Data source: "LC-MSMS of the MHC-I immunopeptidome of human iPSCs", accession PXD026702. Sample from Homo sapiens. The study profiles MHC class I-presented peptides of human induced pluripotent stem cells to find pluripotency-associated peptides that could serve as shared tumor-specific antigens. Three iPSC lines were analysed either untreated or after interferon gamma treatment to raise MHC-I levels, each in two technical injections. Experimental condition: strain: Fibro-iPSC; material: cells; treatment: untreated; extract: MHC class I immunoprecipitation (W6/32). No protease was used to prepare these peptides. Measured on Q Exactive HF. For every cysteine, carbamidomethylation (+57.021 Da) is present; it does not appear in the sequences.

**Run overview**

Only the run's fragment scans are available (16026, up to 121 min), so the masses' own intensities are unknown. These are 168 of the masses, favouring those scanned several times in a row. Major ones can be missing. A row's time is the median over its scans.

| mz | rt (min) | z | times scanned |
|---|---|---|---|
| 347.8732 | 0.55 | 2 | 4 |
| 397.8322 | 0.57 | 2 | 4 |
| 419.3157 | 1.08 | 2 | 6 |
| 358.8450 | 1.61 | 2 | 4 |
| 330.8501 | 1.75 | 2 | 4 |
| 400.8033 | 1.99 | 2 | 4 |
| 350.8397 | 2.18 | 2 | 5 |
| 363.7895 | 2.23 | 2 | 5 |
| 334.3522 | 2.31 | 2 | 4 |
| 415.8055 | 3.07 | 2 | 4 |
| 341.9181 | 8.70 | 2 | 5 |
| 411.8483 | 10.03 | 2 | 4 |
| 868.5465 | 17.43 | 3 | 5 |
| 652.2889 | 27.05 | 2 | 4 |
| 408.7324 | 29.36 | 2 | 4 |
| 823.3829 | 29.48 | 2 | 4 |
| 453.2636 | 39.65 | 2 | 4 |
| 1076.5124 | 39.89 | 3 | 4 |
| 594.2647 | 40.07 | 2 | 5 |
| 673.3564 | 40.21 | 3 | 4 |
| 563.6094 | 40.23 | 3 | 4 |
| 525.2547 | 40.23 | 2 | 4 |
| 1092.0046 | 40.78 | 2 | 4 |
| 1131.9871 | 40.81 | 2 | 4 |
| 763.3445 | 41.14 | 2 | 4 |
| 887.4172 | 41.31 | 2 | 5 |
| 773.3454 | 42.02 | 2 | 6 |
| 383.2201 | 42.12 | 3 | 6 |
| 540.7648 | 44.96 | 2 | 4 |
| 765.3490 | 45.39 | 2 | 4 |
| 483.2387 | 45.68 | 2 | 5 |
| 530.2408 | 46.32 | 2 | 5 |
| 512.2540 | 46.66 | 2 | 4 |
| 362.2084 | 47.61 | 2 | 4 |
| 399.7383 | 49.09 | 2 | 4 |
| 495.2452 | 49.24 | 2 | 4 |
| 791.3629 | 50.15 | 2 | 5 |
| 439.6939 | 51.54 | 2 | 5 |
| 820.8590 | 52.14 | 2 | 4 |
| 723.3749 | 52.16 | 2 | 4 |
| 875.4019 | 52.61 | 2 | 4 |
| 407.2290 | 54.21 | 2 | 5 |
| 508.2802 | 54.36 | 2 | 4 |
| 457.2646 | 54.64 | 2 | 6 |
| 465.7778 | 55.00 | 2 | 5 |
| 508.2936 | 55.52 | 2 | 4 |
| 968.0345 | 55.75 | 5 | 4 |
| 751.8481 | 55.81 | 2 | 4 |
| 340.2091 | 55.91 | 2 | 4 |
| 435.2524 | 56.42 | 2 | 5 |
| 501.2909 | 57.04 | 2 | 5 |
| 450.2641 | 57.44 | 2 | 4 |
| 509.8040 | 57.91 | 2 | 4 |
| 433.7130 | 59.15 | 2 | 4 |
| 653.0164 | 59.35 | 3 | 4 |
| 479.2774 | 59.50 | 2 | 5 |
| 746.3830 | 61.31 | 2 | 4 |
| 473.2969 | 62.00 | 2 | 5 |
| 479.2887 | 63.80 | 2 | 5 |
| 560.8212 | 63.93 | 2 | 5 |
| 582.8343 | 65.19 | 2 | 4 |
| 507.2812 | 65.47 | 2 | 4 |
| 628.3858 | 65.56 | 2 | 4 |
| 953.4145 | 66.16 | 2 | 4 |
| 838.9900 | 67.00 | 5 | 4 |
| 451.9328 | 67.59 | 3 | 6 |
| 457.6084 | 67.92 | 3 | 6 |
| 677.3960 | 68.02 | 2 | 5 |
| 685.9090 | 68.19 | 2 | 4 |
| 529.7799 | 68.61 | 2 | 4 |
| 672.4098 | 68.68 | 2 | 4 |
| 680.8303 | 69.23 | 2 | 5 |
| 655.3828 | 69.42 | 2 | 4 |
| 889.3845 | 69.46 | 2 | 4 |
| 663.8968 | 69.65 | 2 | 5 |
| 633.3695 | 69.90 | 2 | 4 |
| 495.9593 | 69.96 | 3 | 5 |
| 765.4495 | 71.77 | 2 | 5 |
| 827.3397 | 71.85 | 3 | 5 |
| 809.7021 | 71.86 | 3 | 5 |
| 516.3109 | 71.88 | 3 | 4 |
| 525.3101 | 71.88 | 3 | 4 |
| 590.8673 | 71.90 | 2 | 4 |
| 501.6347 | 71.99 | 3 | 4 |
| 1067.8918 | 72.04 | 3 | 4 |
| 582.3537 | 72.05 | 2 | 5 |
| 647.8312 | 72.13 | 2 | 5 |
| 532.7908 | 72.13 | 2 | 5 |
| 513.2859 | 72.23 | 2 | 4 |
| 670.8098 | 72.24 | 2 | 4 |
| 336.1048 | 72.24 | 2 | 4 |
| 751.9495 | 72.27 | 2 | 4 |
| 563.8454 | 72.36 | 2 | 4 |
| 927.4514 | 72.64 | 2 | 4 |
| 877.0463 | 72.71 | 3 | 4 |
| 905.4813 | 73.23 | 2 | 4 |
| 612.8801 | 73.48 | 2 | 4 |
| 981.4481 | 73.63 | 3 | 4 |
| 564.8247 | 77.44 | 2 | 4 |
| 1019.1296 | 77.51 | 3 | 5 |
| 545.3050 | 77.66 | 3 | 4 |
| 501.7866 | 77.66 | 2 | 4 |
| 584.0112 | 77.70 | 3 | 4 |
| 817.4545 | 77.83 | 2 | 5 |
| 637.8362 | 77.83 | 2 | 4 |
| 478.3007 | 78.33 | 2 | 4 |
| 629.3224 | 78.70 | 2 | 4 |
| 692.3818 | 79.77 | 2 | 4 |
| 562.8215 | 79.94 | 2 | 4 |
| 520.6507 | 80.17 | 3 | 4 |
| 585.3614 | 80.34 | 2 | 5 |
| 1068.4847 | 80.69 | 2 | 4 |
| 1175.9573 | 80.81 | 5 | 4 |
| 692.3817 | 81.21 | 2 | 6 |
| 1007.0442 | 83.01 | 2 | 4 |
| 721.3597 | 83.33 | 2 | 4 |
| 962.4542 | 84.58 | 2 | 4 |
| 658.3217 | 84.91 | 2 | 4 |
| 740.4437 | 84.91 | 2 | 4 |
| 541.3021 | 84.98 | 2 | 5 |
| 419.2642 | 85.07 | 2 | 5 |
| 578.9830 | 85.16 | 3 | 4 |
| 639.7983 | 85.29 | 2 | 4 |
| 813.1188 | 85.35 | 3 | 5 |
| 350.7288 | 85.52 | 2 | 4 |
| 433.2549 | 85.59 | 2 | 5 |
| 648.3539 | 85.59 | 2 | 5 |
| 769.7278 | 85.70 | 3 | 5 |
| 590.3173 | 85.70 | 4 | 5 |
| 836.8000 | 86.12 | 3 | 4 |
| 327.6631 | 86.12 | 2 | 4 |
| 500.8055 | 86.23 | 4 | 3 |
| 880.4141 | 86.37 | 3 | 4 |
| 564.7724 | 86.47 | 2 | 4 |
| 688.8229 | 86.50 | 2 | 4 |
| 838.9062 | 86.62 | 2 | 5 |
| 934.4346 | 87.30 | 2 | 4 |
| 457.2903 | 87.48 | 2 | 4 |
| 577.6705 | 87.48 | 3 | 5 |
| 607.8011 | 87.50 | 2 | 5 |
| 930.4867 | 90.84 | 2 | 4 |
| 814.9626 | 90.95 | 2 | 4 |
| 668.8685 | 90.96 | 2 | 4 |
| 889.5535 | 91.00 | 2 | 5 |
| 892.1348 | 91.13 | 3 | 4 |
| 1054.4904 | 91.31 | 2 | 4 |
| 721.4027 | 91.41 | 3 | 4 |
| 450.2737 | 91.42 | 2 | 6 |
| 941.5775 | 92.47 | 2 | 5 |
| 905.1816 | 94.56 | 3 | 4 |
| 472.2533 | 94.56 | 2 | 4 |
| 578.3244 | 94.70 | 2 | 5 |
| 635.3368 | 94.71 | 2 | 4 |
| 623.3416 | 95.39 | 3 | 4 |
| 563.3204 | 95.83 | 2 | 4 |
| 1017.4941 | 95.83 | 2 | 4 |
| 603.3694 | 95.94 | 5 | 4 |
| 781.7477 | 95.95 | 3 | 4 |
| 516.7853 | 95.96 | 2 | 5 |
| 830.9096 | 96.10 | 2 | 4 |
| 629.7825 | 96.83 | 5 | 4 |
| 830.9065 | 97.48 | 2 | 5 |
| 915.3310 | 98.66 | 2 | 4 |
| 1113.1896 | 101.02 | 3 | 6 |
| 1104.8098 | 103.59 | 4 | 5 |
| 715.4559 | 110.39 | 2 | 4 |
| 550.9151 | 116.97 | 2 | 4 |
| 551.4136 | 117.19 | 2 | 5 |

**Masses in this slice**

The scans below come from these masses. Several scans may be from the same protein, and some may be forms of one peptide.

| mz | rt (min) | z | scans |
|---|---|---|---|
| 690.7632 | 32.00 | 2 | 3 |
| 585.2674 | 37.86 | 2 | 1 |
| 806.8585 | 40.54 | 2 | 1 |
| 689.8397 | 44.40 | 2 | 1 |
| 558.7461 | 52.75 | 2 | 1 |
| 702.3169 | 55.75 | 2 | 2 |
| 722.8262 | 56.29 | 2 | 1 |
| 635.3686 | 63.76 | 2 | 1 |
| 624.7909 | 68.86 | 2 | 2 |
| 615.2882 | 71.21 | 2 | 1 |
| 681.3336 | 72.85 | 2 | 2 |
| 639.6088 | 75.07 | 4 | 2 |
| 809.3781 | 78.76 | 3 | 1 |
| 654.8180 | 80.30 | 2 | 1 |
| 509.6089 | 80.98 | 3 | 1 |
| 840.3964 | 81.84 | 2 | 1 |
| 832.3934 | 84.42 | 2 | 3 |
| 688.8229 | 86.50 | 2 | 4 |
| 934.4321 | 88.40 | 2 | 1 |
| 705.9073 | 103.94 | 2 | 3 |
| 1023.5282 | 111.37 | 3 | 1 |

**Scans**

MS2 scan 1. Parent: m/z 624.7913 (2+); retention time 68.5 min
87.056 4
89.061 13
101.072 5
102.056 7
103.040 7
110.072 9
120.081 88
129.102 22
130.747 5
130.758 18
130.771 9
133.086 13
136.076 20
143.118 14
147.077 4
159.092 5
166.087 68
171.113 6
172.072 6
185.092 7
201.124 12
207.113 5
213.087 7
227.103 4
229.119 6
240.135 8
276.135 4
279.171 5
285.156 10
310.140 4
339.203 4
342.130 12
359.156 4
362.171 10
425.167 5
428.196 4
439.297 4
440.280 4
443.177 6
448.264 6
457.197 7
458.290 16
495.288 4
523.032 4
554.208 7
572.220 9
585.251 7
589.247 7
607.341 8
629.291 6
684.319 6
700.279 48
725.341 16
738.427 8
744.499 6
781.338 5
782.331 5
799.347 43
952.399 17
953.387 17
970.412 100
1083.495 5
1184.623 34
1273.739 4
Proposed peptides:
1) DPETEQVNGLF (confidence 99%)
Source protein: C-1-tetrahydrofolate synthase, cytoplasmic (MTHFD1, P11586)
Peak identities:
87.056 4 immonium N
89.061 13 ?
101.072 5 immonium Q
102.056 7 immonium E
103.040 7 ?
110.072 9 ?
120.081 88 immonium F
129.102 22 ?
130.747 5 ?
130.758 18 ?
130.771 9 ?
133.086 13 ?
136.076 20 ?
143.118 14 internal GL-CO
147.077 4 ?
159.092 5 ?
166.087 68 y1
171.113 6 internal GL
172.072 6 internal NG
185.092 7 a2
201.124 12 ?
207.113 5 ?
213.087 7 b2
227.103 4 internal PE
229.119 6 ?
240.135 8 ?
276.135 4 ?
279.171 5 y2
285.156 10 internal NGL
310.140 4 ?
339.203 4 ?
342.130 12 b3
359.156 4 internal TEQ
362.171 10 ?
425.167 5 b4-H2O
428.196 4 ?
439.297 4 ?
440.280 4 ?
443.177 6 b4
448.264 6 ?
457.197 7 internal PETE
458.290 16 ?
495.288 4 ?
523.032 4 ?
554.208 7 b5-H2O
572.220 9 b5
585.251 7 internal PETEQ
589.247 7 ?
607.341 8 ?
629.291 6 ?
684.319 6 internal PETEQV
700.279 48 b6
725.341 16 ?
738.427 8 ?
744.499 6 ?
781.338 5 b7-H2O
782.331 5 ?
799.347 43 b7
952.399 17 b9-H2O
953.387 17 b9-NH3
970.412 100 b9
1083.495 5 b10
1184.623 34 ?
1273.739 4 ?

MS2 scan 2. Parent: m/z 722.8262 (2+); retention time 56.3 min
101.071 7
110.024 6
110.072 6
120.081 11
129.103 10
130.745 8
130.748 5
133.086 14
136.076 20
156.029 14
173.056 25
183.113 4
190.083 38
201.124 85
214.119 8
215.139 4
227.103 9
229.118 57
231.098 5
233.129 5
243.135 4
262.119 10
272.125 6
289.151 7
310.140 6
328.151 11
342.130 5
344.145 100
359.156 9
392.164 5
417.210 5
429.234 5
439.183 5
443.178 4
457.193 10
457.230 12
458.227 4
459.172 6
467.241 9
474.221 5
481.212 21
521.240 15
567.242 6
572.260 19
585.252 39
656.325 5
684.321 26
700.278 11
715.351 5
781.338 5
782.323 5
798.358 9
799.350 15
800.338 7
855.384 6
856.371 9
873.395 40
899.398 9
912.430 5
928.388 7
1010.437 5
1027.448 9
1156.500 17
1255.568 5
Proposed peptides:
1) DIDLDPETEQVNG (confidence 99%)
Source protein: C-1-tetrahydrofolate synthase, cytoplasmic (MTHFD1, P11586)
Peak identities:
101.071 7 immonium Q
110.024 6 ?
110.072 6 ?
120.081 11 ?
129.103 10 ?
130.745 8 ?
130.748 5 ?
133.086 14 ?
136.076 20 ?
156.029 14 ?
173.056 25 y2-NH3
183.113 4 ?
190.083 38 y2
201.124 85 a2
214.119 8 internal VN
215.139 4 ?
227.103 9 internal PE
229.118 57 b2
231.098 5 internal ET
233.129 5 ?
243.135 4 ?
262.119 10 ?
272.125 6 y3-NH3
289.151 7 y3
310.140 6 internal PET-H2O
328.151 11 internal PET
342.130 5 internal DPE
344.145 100 b3
359.156 9 internal TEQ
392.164 5 ?
417.210 5 y4
429.234 5 a4
439.183 5 ?
443.178 4 internal DPET
457.193 10 internal PETE
457.230 12 b4
458.227 4 internal TEQV
459.172 6 ?
467.241 9 ?
474.221 5 ?
481.212 21 ?
521.240 15 ?
567.242 6 ?
572.260 19 b5
585.252 39 internal PETEQ
656.325 5 ?
684.321 26 internal PETEQV
700.278 11 ?
715.351 5 ?
781.338 5 ?
782.323 5 ?
798.358 9 b7
799.350 15 ?
800.338 7 ?
855.384 6 y8-H2O
856.371 9 y8-NH3
873.395 40 y8
899.398 9 b8
912.430 5 ?
928.388 7 ?
1010.437 5 b9-H2O
1027.448 9 ?
1156.500 17 b10
1255.568 5 b11

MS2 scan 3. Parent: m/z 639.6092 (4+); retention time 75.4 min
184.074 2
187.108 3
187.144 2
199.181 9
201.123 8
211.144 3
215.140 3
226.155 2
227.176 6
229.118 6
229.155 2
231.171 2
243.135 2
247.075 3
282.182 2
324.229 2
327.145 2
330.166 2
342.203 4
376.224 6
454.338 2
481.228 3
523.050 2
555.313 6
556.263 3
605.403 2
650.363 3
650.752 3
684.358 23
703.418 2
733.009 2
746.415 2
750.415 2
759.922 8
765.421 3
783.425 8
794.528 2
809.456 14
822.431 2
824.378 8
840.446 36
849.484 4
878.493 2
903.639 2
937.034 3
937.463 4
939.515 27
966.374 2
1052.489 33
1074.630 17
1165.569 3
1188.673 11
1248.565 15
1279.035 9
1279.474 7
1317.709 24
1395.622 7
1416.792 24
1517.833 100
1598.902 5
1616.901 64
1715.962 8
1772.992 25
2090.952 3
Proposed peptides:
1) KPSEIEVGVVTVENPKFRILTEA (confidence 99%)
Source protein: Proteasome subunit alpha type-6 (PSMA6, P60900)
Peak identities:
184.074 2 ?
187.108 3 ?
187.144 2 internal LT-CO
199.181 9 internal IL-CO
201.123 8 internal VT
211.144 3 ?
215.140 3 internal LT
226.155 2 b2
227.176 6 internal IL
229.118 6 internal EV
229.155 2 ?
231.171 2 ?
243.135 2 internal EI
247.075 3 ?
282.182 2 ?
324.229 2 ?
327.145 2 ?
330.166 2 internal SEI
342.203 4 internal IEV
376.224 6 ?
454.338 2 ?
481.228 3 ?
523.050 2 ?
555.313 6 b5
556.263 3 internal PSEIE
605.403 2 ?
650.363 3 y11-H2O 2+
650.752 3 ?
684.358 23 b6
703.418 2 ?
733.009 2 ?
746.415 2 ?
750.415 2 y13-H2O 2+
759.922 8 ?
765.421 3 b7-H2O
783.425 8 b7
794.528 2 ?
809.456 14 ?
822.431 2 b8-H2O
824.378 8 ?
840.446 36 b8
849.484 4 y7
878.493 2 y16-NH3 2+
903.639 2 ?
937.034 3 ?
937.463 4 ?
939.515 27 b9
966.374 2 ?
1052.489 33 ?
1074.630 17 y9
1165.569 3 ?
1188.673 11 y10
1248.565 15 ?
1279.035 9 ?
1279.474 7 ?
1317.709 24 y11
1395.622 7 ?
1416.792 24 y12
1517.833 100 y13
1598.902 5 y14-H2O
1616.901 64 y14
1715.962 8 y15
1772.992 25 y16
2090.952 3 ?

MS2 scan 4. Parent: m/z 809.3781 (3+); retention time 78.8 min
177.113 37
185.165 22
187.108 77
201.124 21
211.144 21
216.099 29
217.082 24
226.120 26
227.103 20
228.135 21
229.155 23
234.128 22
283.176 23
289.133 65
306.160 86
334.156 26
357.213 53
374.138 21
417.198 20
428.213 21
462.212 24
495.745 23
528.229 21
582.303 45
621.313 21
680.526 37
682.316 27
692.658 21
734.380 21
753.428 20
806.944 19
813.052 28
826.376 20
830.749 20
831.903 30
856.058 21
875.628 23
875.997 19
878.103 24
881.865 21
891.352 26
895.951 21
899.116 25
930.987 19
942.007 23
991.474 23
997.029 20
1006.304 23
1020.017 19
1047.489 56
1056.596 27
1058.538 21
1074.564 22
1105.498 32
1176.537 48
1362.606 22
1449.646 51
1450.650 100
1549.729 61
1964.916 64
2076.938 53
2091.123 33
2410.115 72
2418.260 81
Proposed peptides:
1) WFQSSELVSWADGGQHSSIHPA (confidence 90%)
Source protein: Nucleoside diphosphate kinase, mitochondrial (NME4, O00746)
Peak identities:
177.113 37 ?
185.165 22 ?
187.108 77 y2
201.124 21 ?
211.144 21 ?
216.099 29 ?
217.082 24 ?
226.120 26 ?
227.103 20 ?
228.135 21 ?
229.155 23 ?
234.128 22 ?
283.176 23 ?
289.133 65 ?
306.160 86 y6 2+
334.156 26 b2
357.213 53 ?
374.138 21 ?
417.198 20 internal SSEL
428.213 21 ?
462.212 24 b3
495.745 23 y10 2+
528.229 21 ?
582.303 45 ?
621.313 21 ?
680.526 37 ?
682.316 27 ?
692.658 21 ?
734.380 21 ?
753.428 20 ?
806.944 19 ?
813.052 28 ?
826.376 20 ?
830.749 20 ?
831.903 30 ?
856.058 21 ?
875.628 23 ?
875.997 19 ?
878.103 24 ?
881.865 21 ?
891.352 26 ?
895.951 21 ?
899.116 25 ?
930.987 19 ?
942.007 23 ?
991.474 23 ?
997.029 20 ?
1006.304 23 ?
1020.017 19 ?
1047.489 56 b9-NH3
1056.596 27 ?
1058.538 21 ?
1074.564 22 ?
1105.498 32 y11
1176.537 48 y12
1362.606 22 y13
1449.646 51 y14
1450.650 100 ?
1549.729 61 ?
1964.916 64 y19
2076.938 53 ?
2091.123 33 ?
2410.115 72 ?
2418.260 81 ?

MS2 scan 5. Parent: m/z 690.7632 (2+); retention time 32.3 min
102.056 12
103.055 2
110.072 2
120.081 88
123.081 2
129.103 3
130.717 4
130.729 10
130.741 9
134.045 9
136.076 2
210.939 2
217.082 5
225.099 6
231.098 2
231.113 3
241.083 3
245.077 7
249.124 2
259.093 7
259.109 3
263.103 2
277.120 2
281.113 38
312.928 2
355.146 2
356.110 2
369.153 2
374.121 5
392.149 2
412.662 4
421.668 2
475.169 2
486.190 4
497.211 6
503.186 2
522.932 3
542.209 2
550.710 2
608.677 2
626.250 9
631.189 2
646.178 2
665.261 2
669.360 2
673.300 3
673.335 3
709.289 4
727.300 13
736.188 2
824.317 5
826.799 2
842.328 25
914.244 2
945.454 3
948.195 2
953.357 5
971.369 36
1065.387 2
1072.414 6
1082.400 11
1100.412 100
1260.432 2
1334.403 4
Proposed peptides:
1) SHGSQETDEEFD (confidence 99%)
Source protein: Cytochrome c oxidase subunit 5A, mitochondrial (COX5A, P20674)
Peak identities:
102.056 12 immonium E
103.055 2 ?
110.072 2 immonium H
120.081 88 immonium F
123.081 2 ?
129.103 3 ?
130.717 4 ?
130.729 10 ?
130.741 9 ?
134.045 9 y1
136.076 2 ?
210.939 2 ?
217.082 5 internal TD
225.099 6 b2
231.098 2 internal ET
231.113 3 ?
241.083 3 internal EE-H2O
245.077 7 internal DE
249.124 2 internal EF-CO
259.093 7 internal EE
259.109 3 internal EF-H2O
263.103 2 y2-H2O
277.120 2 internal EF
281.113 38 y2
312.928 2 ?
355.146 2 b7-H2O 2+
356.110 2 internal DEE-H2O
369.153 2 b4
374.121 5 internal DEE
392.149 2 y3-H2O
412.662 4 b8-H2O 2+
421.668 2 b8 2+
475.169 2 internal ETDE
486.190 4 b9 2+
497.211 6 b5
503.186 2 ?
522.932 3 ?
542.209 2 ?
550.710 2 b10 2+
608.677 2 ?
626.250 9 b6
631.189 2 ?
646.178 2 ?
665.261 2 ?
669.360 2 ?
673.300 3 ?
673.335 3 ?
709.289 4 b7-H2O
727.300 13 b7
736.188 2 ?
824.317 5 b8-H2O
826.799 2 ?
842.328 25 b8
914.244 2 ?
945.454 3 ?
948.195 2 ?
953.357 5 b9-H2O
971.369 36 b9
1065.387 2 ?
1072.414 6 a10
1082.400 11 b10-H2O
1100.412 100 b10
1260.432 2 ?
1334.403 4 ?

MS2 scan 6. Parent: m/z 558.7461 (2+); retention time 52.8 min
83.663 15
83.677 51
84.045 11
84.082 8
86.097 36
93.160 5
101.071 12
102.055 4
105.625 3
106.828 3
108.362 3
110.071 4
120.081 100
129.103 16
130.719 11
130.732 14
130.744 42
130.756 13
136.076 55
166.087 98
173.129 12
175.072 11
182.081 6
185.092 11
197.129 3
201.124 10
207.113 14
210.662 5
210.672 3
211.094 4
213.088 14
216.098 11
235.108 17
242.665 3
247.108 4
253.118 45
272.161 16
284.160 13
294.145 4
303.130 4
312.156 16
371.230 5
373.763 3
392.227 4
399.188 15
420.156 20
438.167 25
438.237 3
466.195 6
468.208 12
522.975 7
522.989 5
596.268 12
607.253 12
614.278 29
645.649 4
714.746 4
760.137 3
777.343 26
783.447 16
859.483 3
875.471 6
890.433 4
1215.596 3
Proposed peptides:
1) DPVSSQYSSF (confidence 99%)
Source protein: Protein AF1q (MLLT11, Q13015)
Peak identities:
83.663 15 ?
83.677 51 ?
84.045 11 immonium Q-NH3
84.082 8 ?
86.097 36 ?
93.160 5 ?
101.071 12 immonium Q
102.055 4 ?
105.625 3 ?
106.828 3 ?
108.362 3 ?
110.071 4 ?
120.081 100 immonium F
129.103 16 ?
130.719 11 ?
130.732 14 ?
130.744 42 ?
130.756 13 ?
136.076 55 immonium Y
166.087 98 y1
173.129 12 ?
175.072 11 internal SS
182.081 6 ?
185.092 11 a2
197.129 3 internal PV
201.124 10 ?
207.113 14 ?
210.662 5 ?
210.672 3 ?
211.094 4 ?
213.088 14 b2
216.098 11 internal SQ
235.108 17 y2-H2O
242.665 3 ?
247.108 4 ?
253.118 45 y2
272.161 16 ?
284.160 13 a3
294.145 4 b3-H2O
303.130 4 internal SSQ
312.156 16 b3
371.230 5 ?
373.763 3 ?
392.227 4 ?
399.188 15 b4
420.156 20 ?
438.167 25 ?
438.237 3 ?
466.195 6 internal SSQY
468.208 12 b5-H2O
522.975 7 ?
522.989 5 ?
596.268 12 b6-H2O
607.253 12 ?
614.278 29 b6
645.649 4 ?
714.746 4 ?
760.137 3 ?
777.343 26 b7
783.447 16 ?
859.483 3 ?
875.471 6 ?
890.433 4 ?
1215.596 3 ?

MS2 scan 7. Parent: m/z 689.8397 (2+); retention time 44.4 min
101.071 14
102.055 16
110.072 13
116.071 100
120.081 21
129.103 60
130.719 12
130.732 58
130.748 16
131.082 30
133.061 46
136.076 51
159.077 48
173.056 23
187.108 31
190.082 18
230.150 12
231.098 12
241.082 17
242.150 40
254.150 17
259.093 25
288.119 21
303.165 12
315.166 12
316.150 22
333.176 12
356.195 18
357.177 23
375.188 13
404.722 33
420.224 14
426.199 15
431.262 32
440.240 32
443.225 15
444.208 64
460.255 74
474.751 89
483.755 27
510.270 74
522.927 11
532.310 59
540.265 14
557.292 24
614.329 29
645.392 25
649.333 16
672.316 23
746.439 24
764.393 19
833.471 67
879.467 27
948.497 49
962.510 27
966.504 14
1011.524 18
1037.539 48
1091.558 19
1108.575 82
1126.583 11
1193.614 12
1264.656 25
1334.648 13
Proposed peptides:
1) SAEEESTLTKLGN (confidence 99%)
Source protein: Hypoxia up-regulated protein 1 (HYOU1, Q9Y4L1)
Peak identities:
101.071 14 ?
102.055 16 immonium E
110.072 13 ?
116.071 100 ?
120.081 21 ?
129.103 60 ?
130.719 12 ?
130.732 58 ?
130.748 16 ?
131.082 30 a2
133.061 46 y1
136.076 51 ?
159.077 48 b2
173.056 23 y2-NH3
187.108 31 ?
190.082 18 y2
230.150 12 ?
231.098 12 ?
241.082 17 ?
242.150 40 ?
254.150 17 ?
259.093 25 ?
288.119 21 b3
303.165 12 y3
315.166 12 ?
316.150 22 ?
333.176 12 ?
356.195 18 ?
357.177 23 ?
375.188 13 ?
404.722 33 ?
420.224 14 ?
426.199 15 ?
431.262 32 y4
440.240 32 ?
443.225 15 ?
444.208 64 ?
460.255 74 ?
474.751 89 ?
483.755 27 ?
510.270 74 ?
522.927 11 ?
532.310 59 y5
540.265 14 ?
557.292 24 ?
614.329 29 ?
645.392 25 y6
649.333 16 ?
672.316 23 ?
746.439 24 y7
764.393 19 ?
833.471 67 y8
879.467 27 ?
948.497 49 ?
962.510 27 y9
966.504 14 ?
1011.524 18 ?
1037.539 48 ?
1091.558 19 y10
1108.575 82 ?
1126.583 11 ?
1193.614 12 ?
1264.656 25 ?
1334.648 13 ?

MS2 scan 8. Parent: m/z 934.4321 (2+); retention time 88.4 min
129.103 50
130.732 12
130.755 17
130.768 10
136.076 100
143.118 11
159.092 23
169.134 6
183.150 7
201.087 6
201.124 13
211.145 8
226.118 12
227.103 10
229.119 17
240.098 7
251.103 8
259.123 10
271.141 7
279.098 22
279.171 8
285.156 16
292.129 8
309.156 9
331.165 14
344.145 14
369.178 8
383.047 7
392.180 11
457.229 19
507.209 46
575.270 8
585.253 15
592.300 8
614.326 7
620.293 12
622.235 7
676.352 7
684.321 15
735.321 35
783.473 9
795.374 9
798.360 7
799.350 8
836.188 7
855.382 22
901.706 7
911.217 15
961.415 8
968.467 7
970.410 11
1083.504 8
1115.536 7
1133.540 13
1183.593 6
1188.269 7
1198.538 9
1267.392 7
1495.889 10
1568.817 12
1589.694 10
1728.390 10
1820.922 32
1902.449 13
Compared with scan 1, this peptide measures about 619.28 Da heavier. Recurring here: scan 1's y2. Moved by the same mass: that scan's b3 to 961.415 (b8 here), b9 to 1589.694 (b14 here).
Proposed peptides:
1) YDIDLDPETEQVNGLF (confidence 90%)
Source protein: C-1-tetrahydrofolate synthase, cytoplasmic (MTHFD1, P11586)
Peak identities:
129.103 50 ?
130.732 12 ?
130.755 17 ?
130.768 10 ?
136.076 100 immonium Y
143.118 11 ?
159.092 23 ?
169.134 6 ?
183.150 7 ?
201.087 6 ?
201.124 13 ?
211.145 8 ?
226.118 12 ?
227.103 10 ?
229.119 17 ?
240.098 7 ?
251.103 8 a2
259.123 10 ?
271.141 7 internal VNG
279.098 22 b2
279.171 8 y2
285.156 16 internal NGL
292.129 8 ?
309.156 9 ?
331.165 14 ?
344.145 14 internal DID
369.178 8 ?
383.047 7 ?
392.180 11 b3
457.229 19 internal DIDL
507.209 46 b4
575.270 8 ?
585.253 15 internal PETEQ
592.300 8 a5
614.326 7 ?
620.293 12 b5
622.235 7 ?
676.352 7 ?
684.321 15 internal PETEQV
735.321 35 b6
783.473 9 ?
795.374 9 ?
798.360 7 ?
799.350 8 ?
836.188 7 ?
855.382 22 ?
901.706 7 ?
911.217 15 ?
961.415 8 b8
968.467 7 ?
970.410 11 ?
1083.504 8 ?
1115.536 7 y10-H2O
1133.540 13 y10
1183.593 6 ?
1188.269 7 ?
1198.538 9 ?
1267.392 7 ?
1495.889 10 ?
1568.817 12 ?
1589.694 10 b14
1728.390 10 ?
1820.922 32 ?
1902.449 13 ?

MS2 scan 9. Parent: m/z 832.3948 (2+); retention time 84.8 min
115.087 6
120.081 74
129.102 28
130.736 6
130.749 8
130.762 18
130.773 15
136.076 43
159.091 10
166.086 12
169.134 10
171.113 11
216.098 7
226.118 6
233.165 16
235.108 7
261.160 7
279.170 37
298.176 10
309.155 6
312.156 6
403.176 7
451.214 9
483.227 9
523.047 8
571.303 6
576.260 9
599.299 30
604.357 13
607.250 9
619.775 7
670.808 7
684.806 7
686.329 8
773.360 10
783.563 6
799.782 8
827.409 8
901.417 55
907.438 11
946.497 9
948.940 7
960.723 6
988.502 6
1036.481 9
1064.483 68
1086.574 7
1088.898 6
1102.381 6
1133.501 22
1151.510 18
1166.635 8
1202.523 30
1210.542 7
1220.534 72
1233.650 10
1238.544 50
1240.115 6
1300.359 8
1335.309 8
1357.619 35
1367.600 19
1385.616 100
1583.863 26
Proposed peptides:
1) MRDPVSSQYSSFLF (confidence 99%)
Source protein: Protein AF1q (MLLT11, Q13015)
Peak identities:
115.087 6 ?
120.081 74 immonium F
129.102 28 ?
130.736 6 ?
130.749 8 ?
130.762 18 ?
130.773 15 ?
136.076 43 immonium Y
159.091 10 ?
166.086 12 y1
169.134 10 ?
171.113 11 ?
216.098 7 internal SQ
226.118 6 ?
233.165 16 ?
235.108 7 internal SF
261.160 7 y2-H2O
279.170 37 y2
298.176 10 ?
309.155 6 ?
312.156 6 internal DPV
403.176 7 b3
451.214 9 b8 2+
483.227 9 ?
523.047 8 ?
571.303 6 a5
576.260 9 b10 2+
599.299 30 b5
604.357 13 ?
607.250 9 ?
619.775 7 b11 2+
670.808 7 ?
684.806 7 ?
686.329 8 b6
773.360 10 b7
783.563 6 ?
799.782 8 ?
827.409 8 ?
901.417 55 b8
907.438 11 ?
946.497 9 ?
948.940 7 ?
960.723 6 ?
988.502 6 ?
1036.481 9 a9
1064.483 68 b9
1086.574 7 ?
1088.898 6 ?
1102.381 6 ?
1133.501 22 b10-H2O
1151.510 18 b10
1166.635 8 ?
1202.523 30 ?
1210.542 7 ?
1220.534 72 b11-H2O
1233.650 10 ?
1238.544 50 b11
1240.115 6 ?
1300.359 8 ?
1335.309 8 ?
1357.619 35 a12
1367.600 19 b12-H2O
1385.616 100 b12
1583.863 26 ?

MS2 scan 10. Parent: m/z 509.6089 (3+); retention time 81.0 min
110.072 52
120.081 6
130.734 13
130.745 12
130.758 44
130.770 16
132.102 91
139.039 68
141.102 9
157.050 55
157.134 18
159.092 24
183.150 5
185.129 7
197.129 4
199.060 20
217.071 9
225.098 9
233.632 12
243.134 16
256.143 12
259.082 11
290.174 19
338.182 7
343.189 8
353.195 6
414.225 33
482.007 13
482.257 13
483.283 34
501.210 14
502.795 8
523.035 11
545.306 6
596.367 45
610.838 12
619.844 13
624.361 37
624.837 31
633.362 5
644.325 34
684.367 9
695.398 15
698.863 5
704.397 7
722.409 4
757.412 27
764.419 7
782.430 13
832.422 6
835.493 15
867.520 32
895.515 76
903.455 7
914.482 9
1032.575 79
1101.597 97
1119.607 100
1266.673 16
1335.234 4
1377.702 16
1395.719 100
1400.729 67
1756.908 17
Proposed peptides:
1) WRAPIASIHSFEL (confidence 99%)
Source protein: Protein AF1q (MLLT11, Q13015)
Peak identities:
110.072 52 immonium H
120.081 6 immonium F
130.734 13 ?
130.745 12 ?
130.758 44 ?
130.770 16 ?
132.102 91 y1
139.039 68 ?
141.102 9 ?
157.050 55 ?
157.134 18 internal IA-CO
159.092 24 immonium W
183.150 5 ?
185.129 7 internal IA
197.129 4 ?
199.060 20 ?
217.071 9 ?
225.098 9 internal HS
233.632 12 ?
243.134 16 y2-H2O
256.143 12 b4 2+
259.082 11 ?
290.174 19 ?
338.182 7 internal SIH
343.189 8 b2
353.195 6 ?
414.225 33 b3
482.007 13 ?
482.257 13 ?
483.283 34 ?
501.210 14 internal HSFE
502.795 8 ?
523.035 11 ?
545.306 6 ?
596.367 45 a5
610.838 12 ?
619.844 13 ?
624.361 37 b5
624.837 31 b11-H2O 2+
633.362 5 ?
644.325 34 ?
684.367 9 ?
695.398 15 b6
698.863 5 ?
704.397 7 ?
722.409 4 ?
757.412 27 ?
764.419 7 b7-H2O
782.430 13 b7
832.422 6 y7
835.493 15 ?
867.520 32 a8
895.515 76 b8
903.455 7 y8
914.482 9 ?
1032.575 79 b9
1101.597 97 b10-H2O
1119.607 100 b10
1266.673 16 b11
1335.234 4 ?
1377.702 16 b12-H2O
1395.719 100 b12
1400.729 67 ?
1756.908 17 ?

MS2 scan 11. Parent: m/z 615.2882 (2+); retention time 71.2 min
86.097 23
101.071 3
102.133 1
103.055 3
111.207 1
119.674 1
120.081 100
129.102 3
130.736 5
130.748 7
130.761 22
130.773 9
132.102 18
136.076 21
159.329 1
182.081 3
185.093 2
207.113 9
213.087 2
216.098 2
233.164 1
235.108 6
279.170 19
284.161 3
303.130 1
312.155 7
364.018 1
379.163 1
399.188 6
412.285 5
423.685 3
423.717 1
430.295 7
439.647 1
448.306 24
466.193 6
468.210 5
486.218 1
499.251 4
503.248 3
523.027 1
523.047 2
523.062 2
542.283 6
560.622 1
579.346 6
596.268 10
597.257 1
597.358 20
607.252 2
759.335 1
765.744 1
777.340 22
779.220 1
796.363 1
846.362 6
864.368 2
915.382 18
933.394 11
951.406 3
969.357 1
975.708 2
Relative to scan 6, this peptide measures about 113.08 Da heavier. Recurring here: that scan's b2, b3, b4 and b7. Moved by the same mass: that scan's y1 to 279.170 (y2 here).
Proposed peptides:
1) DPVSSQYSSFL (confidence 99%)
Source protein: Protein AF1q (MLLT11, Q13015)
Peak identities:
86.097 23 immonium L/I
101.071 3 immonium Q
102.133 1 ?
103.055 3 ?
111.207 1 ?
119.674 1 ?
120.081 100 immonium F
129.102 3 ?
130.736 5 ?
130.748 7 ?
130.761 22 ?
130.773 9 ?
132.102 18 y1
136.076 21 immonium Y
159.329 1 ?
182.081 3 ?
185.093 2 a2
207.113 9 internal SF-CO
213.087 2 b2
216.098 2 internal SQ
233.164 1 ?
235.108 6 internal SF
279.170 19 y2
284.161 3 a3
303.130 1 internal SSQ
312.155 7 b3
364.018 1 ?
379.163 1 internal SQY
399.188 6 b4
412.285 5 ?
423.685 3 ?
423.717 1 ?
430.295 7 ?
439.647 1 ?
448.306 24 ?
466.193 6 internal SSQY
468.210 5 b5-H2O
486.218 1 b5
499.251 4 internal PVSSQ
503.248 3 ?
523.027 1 ?
523.047 2 ?
523.062 2 ?
542.283 6 ?
560.622 1 ?
579.346 6 ?
596.268 10 b6-H2O
597.257 1 b6-NH3
597.358 20 ?
607.252 2 ?
759.335 1 b7-H2O
765.744 1 ?
777.340 22 b7
779.220 1 ?
796.363 1 ?
846.362 6 b8-H2O
864.368 2 b8
915.382 18 ?
933.394 11 b9-H2O
951.406 3 b9
969.357 1 ?
975.708 2 ?

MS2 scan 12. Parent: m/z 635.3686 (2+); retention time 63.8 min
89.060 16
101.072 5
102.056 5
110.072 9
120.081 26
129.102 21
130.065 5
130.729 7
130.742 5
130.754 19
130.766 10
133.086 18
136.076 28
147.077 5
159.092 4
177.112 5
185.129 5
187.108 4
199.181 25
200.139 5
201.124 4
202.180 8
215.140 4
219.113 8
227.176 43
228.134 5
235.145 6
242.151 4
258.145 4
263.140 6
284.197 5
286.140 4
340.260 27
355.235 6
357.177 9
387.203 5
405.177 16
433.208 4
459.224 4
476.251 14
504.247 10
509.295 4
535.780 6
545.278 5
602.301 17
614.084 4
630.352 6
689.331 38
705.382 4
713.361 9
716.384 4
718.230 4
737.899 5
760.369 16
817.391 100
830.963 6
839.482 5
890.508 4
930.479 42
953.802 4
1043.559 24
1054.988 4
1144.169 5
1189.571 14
Proposed peptides:
1) LLLLGASGGGGGARA (confidence 99%)
Source protein: Insulin-like growth factor-binding protein 2 (IGFBP2, P18065)
Peak identities:
89.060 16 ?
101.072 5 ?
102.056 5 ?
110.072 9 ?
120.081 26 ?
129.102 21 ?
130.065 5 ?
130.729 7 ?
130.742 5 ?
130.754 19 ?
130.766 10 ?
133.086 18 ?
136.076 28 ?
147.077 5 ?
159.092 4 ?
177.112 5 ?
185.129 5 ?
187.108 4 ?
199.181 25 a2
200.139 5 ?
201.124 4 ?
202.180 8 ?
215.140 4 ?
219.113 8 ?
227.176 43 b2
228.134 5 ?
235.145 6 ?
242.151 4 internal LGA
258.145 4 ?
263.140 6 ?
284.197 5 internal LLG
286.140 4 ?
340.260 27 b3
355.235 6 internal LLGA
357.177 9 ?
387.203 5 ?
405.177 16 ?
433.208 4 ?
459.224 4 ?
476.251 14 ?
504.247 10 ?
509.295 4 ?
535.780 6 ?
545.278 5 y7
602.301 17 y8
614.084 4 ?
630.352 6 ?
689.331 38 y9
705.382 4 ?
713.361 9 ?
716.384 4 ?
718.230 4 ?
737.899 5 ?
760.369 16 y10
817.391 100 y11
830.963 6 ?
839.482 5 ?
890.508 4 ?
930.479 42 y12
953.802 4 ?
1043.559 24 y13
1054.988 4 ?
1144.169 5 ?
1189.571 14 ?

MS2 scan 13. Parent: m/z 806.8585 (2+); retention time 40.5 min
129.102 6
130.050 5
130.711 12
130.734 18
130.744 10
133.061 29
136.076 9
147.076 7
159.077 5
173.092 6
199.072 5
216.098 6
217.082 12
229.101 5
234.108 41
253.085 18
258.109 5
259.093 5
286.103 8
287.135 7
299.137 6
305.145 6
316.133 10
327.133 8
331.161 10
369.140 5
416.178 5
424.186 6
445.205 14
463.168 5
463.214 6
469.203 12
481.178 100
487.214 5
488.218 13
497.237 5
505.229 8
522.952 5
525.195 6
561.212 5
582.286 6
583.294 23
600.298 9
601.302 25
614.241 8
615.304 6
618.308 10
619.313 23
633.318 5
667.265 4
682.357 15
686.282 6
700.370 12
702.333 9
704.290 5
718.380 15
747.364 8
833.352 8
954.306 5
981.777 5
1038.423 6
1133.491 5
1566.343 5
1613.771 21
Proposed peptides:
1) SSEEGAAAYNGIGTATN (confidence 90%)
Source protein: Beta-1-syntrophin (SNTB1, Q13884)
Peak identities:
129.102 6 ?
130.050 5 ?
130.711 12 ?
130.734 18 ?
130.744 10 ?
133.061 29 y1
136.076 9 immonium Y
147.076 7 a2
159.077 5 ?
173.092 6 ?
199.072 5 ?
216.098 6 y2-H2O
217.082 12 y2-NH3
229.101 5 ?
234.108 41 y2
253.085 18 ?
258.109 5 internal EGA
259.093 5 ?
286.103 8 b3-H2O
287.135 7 y3-H2O
299.137 6 ?
305.145 6 y3
316.133 10 ?
327.133 8 ?
331.161 10 internal GTAT
369.140 5 ?
416.178 5 ?
424.186 6 ?
445.205 14 y5-H2O
463.168 5 ?
463.214 6 y5
469.203 12 ?
481.178 100 ?
487.214 5 ?
488.218 13 ?
497.237 5 ?
505.229 8 ?
522.952 5 ?
525.195 6 ?
561.212 5 b6
582.286 6 ?
583.294 23 ?
600.298 9 ?
601.302 25 ?
614.241 8 b7-H2O
615.304 6 y7-H2O
618.308 10 ?
619.313 23 ?
633.318 5 y7
667.265 4 ?
682.357 15 ?
686.282 6 ?
700.370 12 ?
702.333 9 ?
704.290 5 ?
718.380 15 ?
747.364 8 y8
833.352 8 ?
954.306 5 ?
981.777 5 ?
1038.423 6 ?
1133.491 5 ?
1566.343 5 ?
1613.771 21 ?

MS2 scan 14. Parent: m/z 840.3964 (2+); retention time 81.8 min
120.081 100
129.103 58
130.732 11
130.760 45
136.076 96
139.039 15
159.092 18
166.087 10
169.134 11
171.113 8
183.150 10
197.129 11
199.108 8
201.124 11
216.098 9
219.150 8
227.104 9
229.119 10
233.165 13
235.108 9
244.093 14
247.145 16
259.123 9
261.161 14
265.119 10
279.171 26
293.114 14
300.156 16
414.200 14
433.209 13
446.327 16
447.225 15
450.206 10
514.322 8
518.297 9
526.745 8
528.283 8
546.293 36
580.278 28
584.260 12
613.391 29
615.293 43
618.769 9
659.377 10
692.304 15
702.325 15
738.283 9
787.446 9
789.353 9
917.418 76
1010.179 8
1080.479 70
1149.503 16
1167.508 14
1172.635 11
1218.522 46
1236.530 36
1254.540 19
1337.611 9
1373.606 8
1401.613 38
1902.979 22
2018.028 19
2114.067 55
Against scan 9, this peptide measures about 16.00 Da heavier. Shared peaks include scan 9's y1 and y2. Moved by the same mass: scan 9's b5 to 615.293, b6 to 702.325, b7 to 789.353, b8 to 917.418, b9 to 1080.479.
Proposed peptides:
1) M[Oxidation]RDPVSSQYSSFLF (confidence 90%)
Source protein: Protein AF1q (MLLT11, Q13015)
Peak identities:
120.081 100 immonium F
129.103 58 ?
130.732 11 ?
130.760 45 ?
136.076 96 immonium Y
139.039 15 ?
159.092 18 ?
166.087 10 y1
169.134 11 internal PV-CO
171.113 8 ?
183.150 10 ?
197.129 11 internal PV
199.108 8 ?
201.124 11 ?
216.098 9 internal SQ
219.150 8 ?
227.104 9 ?
229.119 10 ?
233.165 13 ?
235.108 9 internal SF
244.093 14 ?
247.145 16 ?
259.123 9 ?
261.161 14 y2-H2O
265.119 10 ?
279.171 26 y2
293.114 14 ?
300.156 16 ?
414.200 14 ?
433.209 13 ?
446.327 16 ?
447.225 15 ?
450.206 10 b8-H2O 2+
514.322 8 ?
518.297 9 ?
526.745 8 ?
528.283 8 ?
546.293 36 ?
580.278 28 ?
584.260 12 b10 2+
613.391 29 ?
615.293 43 b5
618.769 9 b11-H2O 2+
659.377 10 ?
692.304 15 b12-H2O 2+
702.325 15 b6
738.283 9 ?
787.446 9 ?
789.353 9 b7
917.418 76 b8
1010.179 8 ?
1080.479 70 b9
1149.503 16 b10-H2O
1167.508 14 b10
1172.635 11 ?
1218.522 46 ?
1236.530 36 b11-H2O
1254.540 19 b11
1337.611 9 b12-CH4SO
1373.606 8 ?
1401.613 38 b12
1902.979 22 ?
2018.028 19 ?
2114.067 55 ?

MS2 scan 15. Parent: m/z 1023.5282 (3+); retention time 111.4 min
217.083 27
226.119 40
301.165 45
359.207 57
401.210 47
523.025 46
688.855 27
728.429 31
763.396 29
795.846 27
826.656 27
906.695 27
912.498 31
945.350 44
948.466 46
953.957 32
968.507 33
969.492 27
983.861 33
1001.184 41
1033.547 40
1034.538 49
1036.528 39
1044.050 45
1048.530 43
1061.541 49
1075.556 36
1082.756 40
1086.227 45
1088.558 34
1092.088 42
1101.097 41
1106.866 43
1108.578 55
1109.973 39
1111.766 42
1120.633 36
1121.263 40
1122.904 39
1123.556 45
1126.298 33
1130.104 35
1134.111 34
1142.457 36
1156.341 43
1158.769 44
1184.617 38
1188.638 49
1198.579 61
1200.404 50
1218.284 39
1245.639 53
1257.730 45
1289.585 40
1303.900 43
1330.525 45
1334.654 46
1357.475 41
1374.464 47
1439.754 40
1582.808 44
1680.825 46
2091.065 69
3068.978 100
Proposed peptides: none found

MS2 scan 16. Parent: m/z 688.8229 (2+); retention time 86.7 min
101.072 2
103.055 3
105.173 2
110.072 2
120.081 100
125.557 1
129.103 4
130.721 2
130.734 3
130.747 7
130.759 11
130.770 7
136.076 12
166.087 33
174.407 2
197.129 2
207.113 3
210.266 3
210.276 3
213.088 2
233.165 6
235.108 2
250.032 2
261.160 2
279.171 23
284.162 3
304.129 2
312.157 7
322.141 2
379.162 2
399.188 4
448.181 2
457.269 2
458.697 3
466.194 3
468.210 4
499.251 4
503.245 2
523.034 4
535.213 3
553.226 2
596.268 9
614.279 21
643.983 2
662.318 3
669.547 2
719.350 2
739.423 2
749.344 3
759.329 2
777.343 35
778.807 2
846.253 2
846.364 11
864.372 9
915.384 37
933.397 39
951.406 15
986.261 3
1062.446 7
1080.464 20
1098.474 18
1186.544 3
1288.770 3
Compared with scan 11, the neutral mass is about 147.07 Da heavier. Recurring here: that scan's b2, b3, b4, b7, b8 and b9. Shifted by that mass: scan 11's y1 to 279.171 (y2 here).
Proposed peptides:
1) DPVSSQYSSFLF (confidence 99%)
Source protein: Protein AF1q (MLLT11, Q13015)
Peak identities:
101.072 2 immonium Q
103.055 3 ?
105.173 2 ?
110.072 2 ?
120.081 100 immonium F
125.557 1 ?
129.103 4 ?
130.721 2 ?
130.734 3 ?
130.747 7 ?
130.759 11 ?
130.770 7 ?
136.076 12 immonium Y
166.087 33 y1
174.407 2 ?
197.129 2 internal PV
207.113 3 internal SF-CO
210.266 3 ?
210.276 3 ?
213.088 2 b2
233.165 6 ?
235.108 2 internal SF
250.032 2 ?
261.160 2 y2-H2O
279.171 23 y2
284.162 3 a3
304.129 2 internal SSF-H2O
312.157 7 b3
322.141 2 internal SSF
379.162 2 internal SQY
399.188 4 b4
448.181 2 ?
457.269 2 ?
458.697 3 ?
466.194 3 internal SSQY
468.210 4 b5-H2O
499.251 4 internal PVSSQ
503.245 2 ?
523.034 4 ?
535.213 3 ?
553.226 2 ?
596.268 9 b6-H2O
614.279 21 b6
643.983 2 ?
662.318 3 internal PVSSQY
669.547 2 ?
719.350 2 ?
739.423 2 ?
749.344 3 a7
759.329 2 b7-H2O
777.343 35 b7
778.807 2 ?
846.253 2 ?
846.364 11 b8-H2O
864.372 9 b8
915.384 37 ?
933.397 39 b9-H2O
951.406 15 b9
986.261 3 ?
1062.446 7 ?
1080.464 20 b10-H2O
1098.474 18 b10
1186.544 3 ?
1288.770 3 ?

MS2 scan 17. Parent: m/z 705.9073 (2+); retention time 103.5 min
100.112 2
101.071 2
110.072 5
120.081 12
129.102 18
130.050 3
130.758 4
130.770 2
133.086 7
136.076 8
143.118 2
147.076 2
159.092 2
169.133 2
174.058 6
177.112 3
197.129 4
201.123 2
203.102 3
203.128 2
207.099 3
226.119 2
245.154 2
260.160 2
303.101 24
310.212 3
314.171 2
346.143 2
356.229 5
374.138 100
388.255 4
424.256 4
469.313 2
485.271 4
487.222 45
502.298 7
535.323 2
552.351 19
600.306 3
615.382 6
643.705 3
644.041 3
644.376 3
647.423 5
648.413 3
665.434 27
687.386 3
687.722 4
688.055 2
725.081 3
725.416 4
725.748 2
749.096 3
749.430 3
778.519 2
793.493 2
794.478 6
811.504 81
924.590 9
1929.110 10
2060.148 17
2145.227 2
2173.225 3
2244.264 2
Proposed peptides:
1) [Acetyl]-MEALIPVINKLQ (confidence 99%)
Source protein: Dynamin-1-like protein (DNM1L, O00429)
Peak identities:
100.112 2 ?
101.071 2 immonium Q
110.072 5 ?
120.081 12 ?
129.102 18 ?
130.050 3 y1-NH3
130.758 4 ?
130.770 2 ?
133.086 7 ?
136.076 8 ?
143.118 2 ?
147.076 2 y1
159.092 2 ?
169.133 2 internal PV-CO
174.058 6 b1
177.112 3 ?
197.129 4 internal PV
201.123 2 ?
203.102 3 ?
203.128 2 ?
207.099 3 ?
226.119 2 ?
245.154 2 ?
260.160 2 y2
303.101 24 b2
310.212 3 internal IPV
314.171 2 internal EAL
346.143 2 a3
356.229 5 internal INK
374.138 100 b3
388.255 4 y3
424.256 4 internal PVIN
469.313 2 internal INKL
485.271 4 y4-NH3
487.222 45 b4
502.298 7 y4
535.323 2 ?
552.351 19 internal PVINK
600.306 3 b5
615.382 6 y5
643.705 3 ?
644.041 3 ?
644.376 3 ?
647.423 5 ?
648.413 3 ?
665.434 27 internal PVINKL
687.386 3 ?
687.722 4 ?
688.055 2 ?
725.081 3 ?
725.416 4 ?
725.748 2 ?
749.096 3 ?
749.430 3 ?
778.519 2 ?
793.493 2 ?
794.478 6 y7-NH3
811.504 81 y7
924.590 9 y8
1929.110 10 ?
2060.148 17 ?
2145.227 2 ?
2173.225 3 ?
2244.264 2 ?

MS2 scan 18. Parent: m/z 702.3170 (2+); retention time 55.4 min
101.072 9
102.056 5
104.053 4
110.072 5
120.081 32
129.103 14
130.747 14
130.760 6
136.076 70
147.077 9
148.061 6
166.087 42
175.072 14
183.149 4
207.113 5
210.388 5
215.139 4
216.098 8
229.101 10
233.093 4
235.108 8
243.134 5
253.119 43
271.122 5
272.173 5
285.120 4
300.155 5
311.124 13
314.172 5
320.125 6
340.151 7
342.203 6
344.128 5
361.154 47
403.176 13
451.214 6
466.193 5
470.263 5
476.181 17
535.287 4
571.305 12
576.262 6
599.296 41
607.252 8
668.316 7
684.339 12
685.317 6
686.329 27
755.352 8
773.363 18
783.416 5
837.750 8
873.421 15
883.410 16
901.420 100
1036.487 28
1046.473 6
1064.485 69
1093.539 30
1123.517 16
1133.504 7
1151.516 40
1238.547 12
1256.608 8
Against scan 9, the neutral mass is about 260.16 Da lighter. The peaks in common include that scan's b7, b8, b8 2+, b9, b10, b10 2+, b11 and y1.
Proposed peptides:
1) MRDPVSSQYSSF (confidence 99%)
Source protein: Protein AF1q (MLLT11, Q13015)
Peak identities:
101.072 9 immonium Q
102.056 5 ?
104.053 4 immonium M
110.072 5 ?
120.081 32 immonium F
129.103 14 ?
130.747 14 ?
130.760 6 ?
136.076 70 immonium Y
147.077 9 internal SS-CO
148.061 6 ?
166.087 42 y1
175.072 14 internal SS
183.149 4 ?
207.113 5 ?
210.388 5 ?
215.139 4 ?
216.098 8 internal SQ
229.101 10 ?
233.093 4 ?
235.108 8 y2-H2O
243.134 5 ?
253.119 43 y2
271.122 5 b2-NH3
272.173 5 ?
285.120 4 ?
300.155 5 ?
311.124 13 ?
314.172 5 ?
320.125 6 ?
340.151 7 y3
342.203 6 ?
344.128 5 ?
361.154 47 ?
403.176 13 b3
451.214 6 b8 2+
466.193 5 internal SSQY
470.263 5 ?
476.181 17 ?
535.287 4 ?
571.305 12 a5
576.262 6 b10 2+
599.296 41 b5
607.252 8 ?
668.316 7 b6-H2O
684.339 12 ?
685.317 6 ?
686.329 27 b6
755.352 8 b7-H2O
773.363 18 b7
783.416 5 ?
837.750 8 ?
873.421 15 a8
883.410 16 b8-H2O
901.420 100 b8
1036.487 28 a9
1046.473 6 b9-H2O
1064.485 69 b9
1093.539 30 ?
1123.517 16 a10
1133.504 7 b10-H2O
1151.516 40 b10
1238.547 12 b11
1256.608 8 ?

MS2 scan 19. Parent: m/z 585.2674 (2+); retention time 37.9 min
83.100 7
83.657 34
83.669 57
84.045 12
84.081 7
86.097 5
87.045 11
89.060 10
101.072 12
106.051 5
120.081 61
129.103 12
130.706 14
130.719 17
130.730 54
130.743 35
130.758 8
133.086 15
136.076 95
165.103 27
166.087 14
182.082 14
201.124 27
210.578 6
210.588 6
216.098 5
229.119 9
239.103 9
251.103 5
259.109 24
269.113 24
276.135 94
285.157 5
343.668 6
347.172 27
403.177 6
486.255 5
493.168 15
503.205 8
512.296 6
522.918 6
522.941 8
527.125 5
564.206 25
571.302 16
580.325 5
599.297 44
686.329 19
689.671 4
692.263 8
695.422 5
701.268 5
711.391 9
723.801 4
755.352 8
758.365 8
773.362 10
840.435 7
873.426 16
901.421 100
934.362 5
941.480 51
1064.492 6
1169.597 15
Relative to scan 18, the neutral mass is about 234.10 Da lighter. Shared peaks include scan 18's b3, b5, b6, b7, b8 and b9. Shifted by that mass: scan 18's y3 to 106.051 (y1 here).
Proposed peptides:
1) MRDPVSSQYS (confidence 99%)
Source protein: Protein AF1q (MLLT11, Q13015)
Peak identities:
83.100 7 ?
83.657 34 ?
83.669 57 ?
84.045 12 immonium Q-NH3
84.081 7 ?
86.097 5 ?
87.045 11 ?
89.060 10 ?
101.072 12 immonium Q
106.051 5 y1
120.081 61 ?
129.103 12 ?
130.706 14 ?
130.719 17 ?
130.730 54 ?
130.743 35 ?
130.758 8 ?
133.086 15 ?
136.076 95 immonium Y
165.103 27 ?
166.087 14 ?
182.082 14 ?
201.124 27 ?
210.578 6 ?
210.588 6 ?
216.098 5 ?
229.119 9 ?
239.103 9 ?
251.103 5 y2-H2O
259.109 24 ?
269.113 24 y2
276.135 94 ?
285.157 5 ?
343.668 6 b6 2+
347.172 27 ?
403.177 6 b3
486.255 5 ?
493.168 15 ?
503.205 8 ?
512.296 6 ?
522.918 6 ?
522.941 8 ?
527.125 5 ?
564.206 25 ?
571.302 16 a5
580.325 5 ?
599.297 44 b5
686.329 19 b6
689.671 4 ?
692.263 8 ?
695.422 5 ?
701.268 5 ?
711.391 9 ?
723.801 4 ?
755.352 8 b7-H2O
758.365 8 ?
773.362 10 b7
840.435 7 ?
873.426 16 a8
901.421 100 b8
934.362 5 ?
941.480 51 ?
1064.492 6 b9
1169.597 15 ?

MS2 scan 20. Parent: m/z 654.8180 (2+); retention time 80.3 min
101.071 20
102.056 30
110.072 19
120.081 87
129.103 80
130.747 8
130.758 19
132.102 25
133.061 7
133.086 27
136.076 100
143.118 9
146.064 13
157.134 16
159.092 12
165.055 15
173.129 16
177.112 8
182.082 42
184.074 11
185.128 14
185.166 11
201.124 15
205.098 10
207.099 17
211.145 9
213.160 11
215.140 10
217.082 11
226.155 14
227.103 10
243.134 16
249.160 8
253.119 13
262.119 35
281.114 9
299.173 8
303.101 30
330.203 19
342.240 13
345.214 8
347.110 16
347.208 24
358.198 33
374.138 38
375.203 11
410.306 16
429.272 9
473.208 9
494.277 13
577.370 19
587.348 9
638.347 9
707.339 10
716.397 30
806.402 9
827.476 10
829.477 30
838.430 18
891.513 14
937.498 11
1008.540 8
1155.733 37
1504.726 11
Proposed peptides: unknown

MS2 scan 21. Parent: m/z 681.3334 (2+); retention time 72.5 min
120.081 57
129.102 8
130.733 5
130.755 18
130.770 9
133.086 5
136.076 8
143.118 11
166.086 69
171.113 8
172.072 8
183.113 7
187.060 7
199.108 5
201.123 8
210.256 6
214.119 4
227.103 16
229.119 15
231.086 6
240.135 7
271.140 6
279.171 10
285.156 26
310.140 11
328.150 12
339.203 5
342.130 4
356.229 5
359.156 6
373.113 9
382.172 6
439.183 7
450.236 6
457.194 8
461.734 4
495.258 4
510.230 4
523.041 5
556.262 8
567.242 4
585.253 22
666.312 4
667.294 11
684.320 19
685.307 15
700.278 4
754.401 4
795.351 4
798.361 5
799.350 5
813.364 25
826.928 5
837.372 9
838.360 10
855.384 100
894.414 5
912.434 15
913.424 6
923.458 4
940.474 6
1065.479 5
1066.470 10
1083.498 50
Against scan 1, this peptide measures about 113.08 Da heavier. Recurring here: scan 1's y1 and y2. Moved by the same mass: scan 1's b4 to 556.262 (b5 here), b5 to 685.307 (b6 here), b6 to 813.364 (b7 here), b7 to 912.434 (b8 here), b9 to 1083.498 (b10 here).
Proposed peptides:
1) LDPETEQVNGLF (confidence 99%)
Source protein: C-1-tetrahydrofolate synthase, cytoplasmic (MTHFD1, P11586)
Peak identities:
120.081 57 immonium F
129.102 8 ?
130.733 5 ?
130.755 18 ?
130.770 9 ?
133.086 5 ?
136.076 8 ?
143.118 11 internal GL-CO
166.086 69 y1
171.113 8 internal GL
172.072 8 internal NG
183.113 7 ?
187.060 7 ?
199.108 5 internal PE-CO
201.123 8 a2
210.256 6 ?
214.119 4 internal VN
227.103 16 internal PE
229.119 15 b2
231.086 6 ?
240.135 7 ?
271.140 6 internal VNG
279.171 10 y2
285.156 26 internal NGL
310.140 11 internal PET-H2O
328.150 12 internal PET
339.203 5 ?
342.130 4 internal DPE
356.229 5 ?
359.156 6 internal TEQ
373.113 9 ?
382.172 6 ?
439.183 7 ?
450.236 6 y4
457.194 8 internal PETE
461.734 4 ?
495.258 4 ?
510.230 4 ?
523.041 5 ?
556.262 8 b5
567.242 4 ?
585.253 22 internal PETEQ
666.312 4 ?
667.294 11 b6-H2O
684.320 19 internal PETEQV
685.307 15 b6
700.278 4 ?
754.401 4 ?
795.351 4 b7-H2O
798.361 5 ?
799.350 5 ?
813.364 25 b7
826.928 5 ?
837.372 9 ?
838.360 10 ?
855.384 100 ?
894.414 5 b8-H2O
912.434 15 b8
913.424 6 ?
923.458 4 ?
940.474 6 ?
1065.479 5 b10-H2O
1066.470 10 b10-NH3
1083.498 50 b10

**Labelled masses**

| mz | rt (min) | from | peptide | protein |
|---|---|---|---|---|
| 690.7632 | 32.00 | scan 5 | SHGSQETDEEFD | COX5A |
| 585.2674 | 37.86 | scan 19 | MRDPVSSQYS | MLLT11 |
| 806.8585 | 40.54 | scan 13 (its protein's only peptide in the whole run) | SSEEGAAAYNGIGTATN | SNTB1 (rests on one peptide) |
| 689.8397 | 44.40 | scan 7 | SAEEESTLTKLGN | HYOU1 |
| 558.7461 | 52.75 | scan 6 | DPVSSQYSSF | MLLT11 |
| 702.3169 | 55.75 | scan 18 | MRDPVSSQYSSF | MLLT11 |
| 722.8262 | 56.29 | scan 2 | DIDLDPETEQVNG | MTHFD1 |
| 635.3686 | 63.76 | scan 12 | LLLLGASGGGGGARA | IGFBP2 |
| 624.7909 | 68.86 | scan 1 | DPETEQVNGLF | MTHFD1 |
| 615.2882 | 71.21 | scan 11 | DPVSSQYSSFL | MLLT11 |
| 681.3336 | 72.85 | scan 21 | LDPETEQVNGLF | MTHFD1 |
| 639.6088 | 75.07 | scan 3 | KPSEIEVGVVTVENPKFRILTEA | PSMA6 |
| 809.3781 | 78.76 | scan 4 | WFQSSELVSWADGGQHSSIHPA | NME4 |
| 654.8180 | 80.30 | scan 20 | unknown | - |
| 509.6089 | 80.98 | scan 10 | WRAPIASIHSFEL | MLLT11 |
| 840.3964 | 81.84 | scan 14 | M[Oxidation]RDPVSSQYSSFLF | MLLT11 |
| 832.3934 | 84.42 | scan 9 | MRDPVSSQYSSFLF | MLLT11 |
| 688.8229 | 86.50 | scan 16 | DPVSSQYSSFLF | MLLT11 |
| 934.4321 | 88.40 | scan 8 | YDIDLDPETEQVNGLF | MTHFD1 |
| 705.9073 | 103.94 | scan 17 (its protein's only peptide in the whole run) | [Acetyl]-MEALIPVINKLQ | DNM1L (rests on one peptide) |
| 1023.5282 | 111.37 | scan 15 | unknown | - |

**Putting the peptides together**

- Scans 1, 2, 8 and 21: 4 peptides of C-1-tetrahydrofolate synthase, cytoplasmic (MTHFD1, P11586). These scans cover residues 920-935 of its 935 residues.
- Scans 6, 9, 10, 11, 14, 16, 18 and 19: 7 peptides of Protein AF1q (MLLT11, Q13015). These scans cover residues 1-14 and 75-87 of its 90 residues.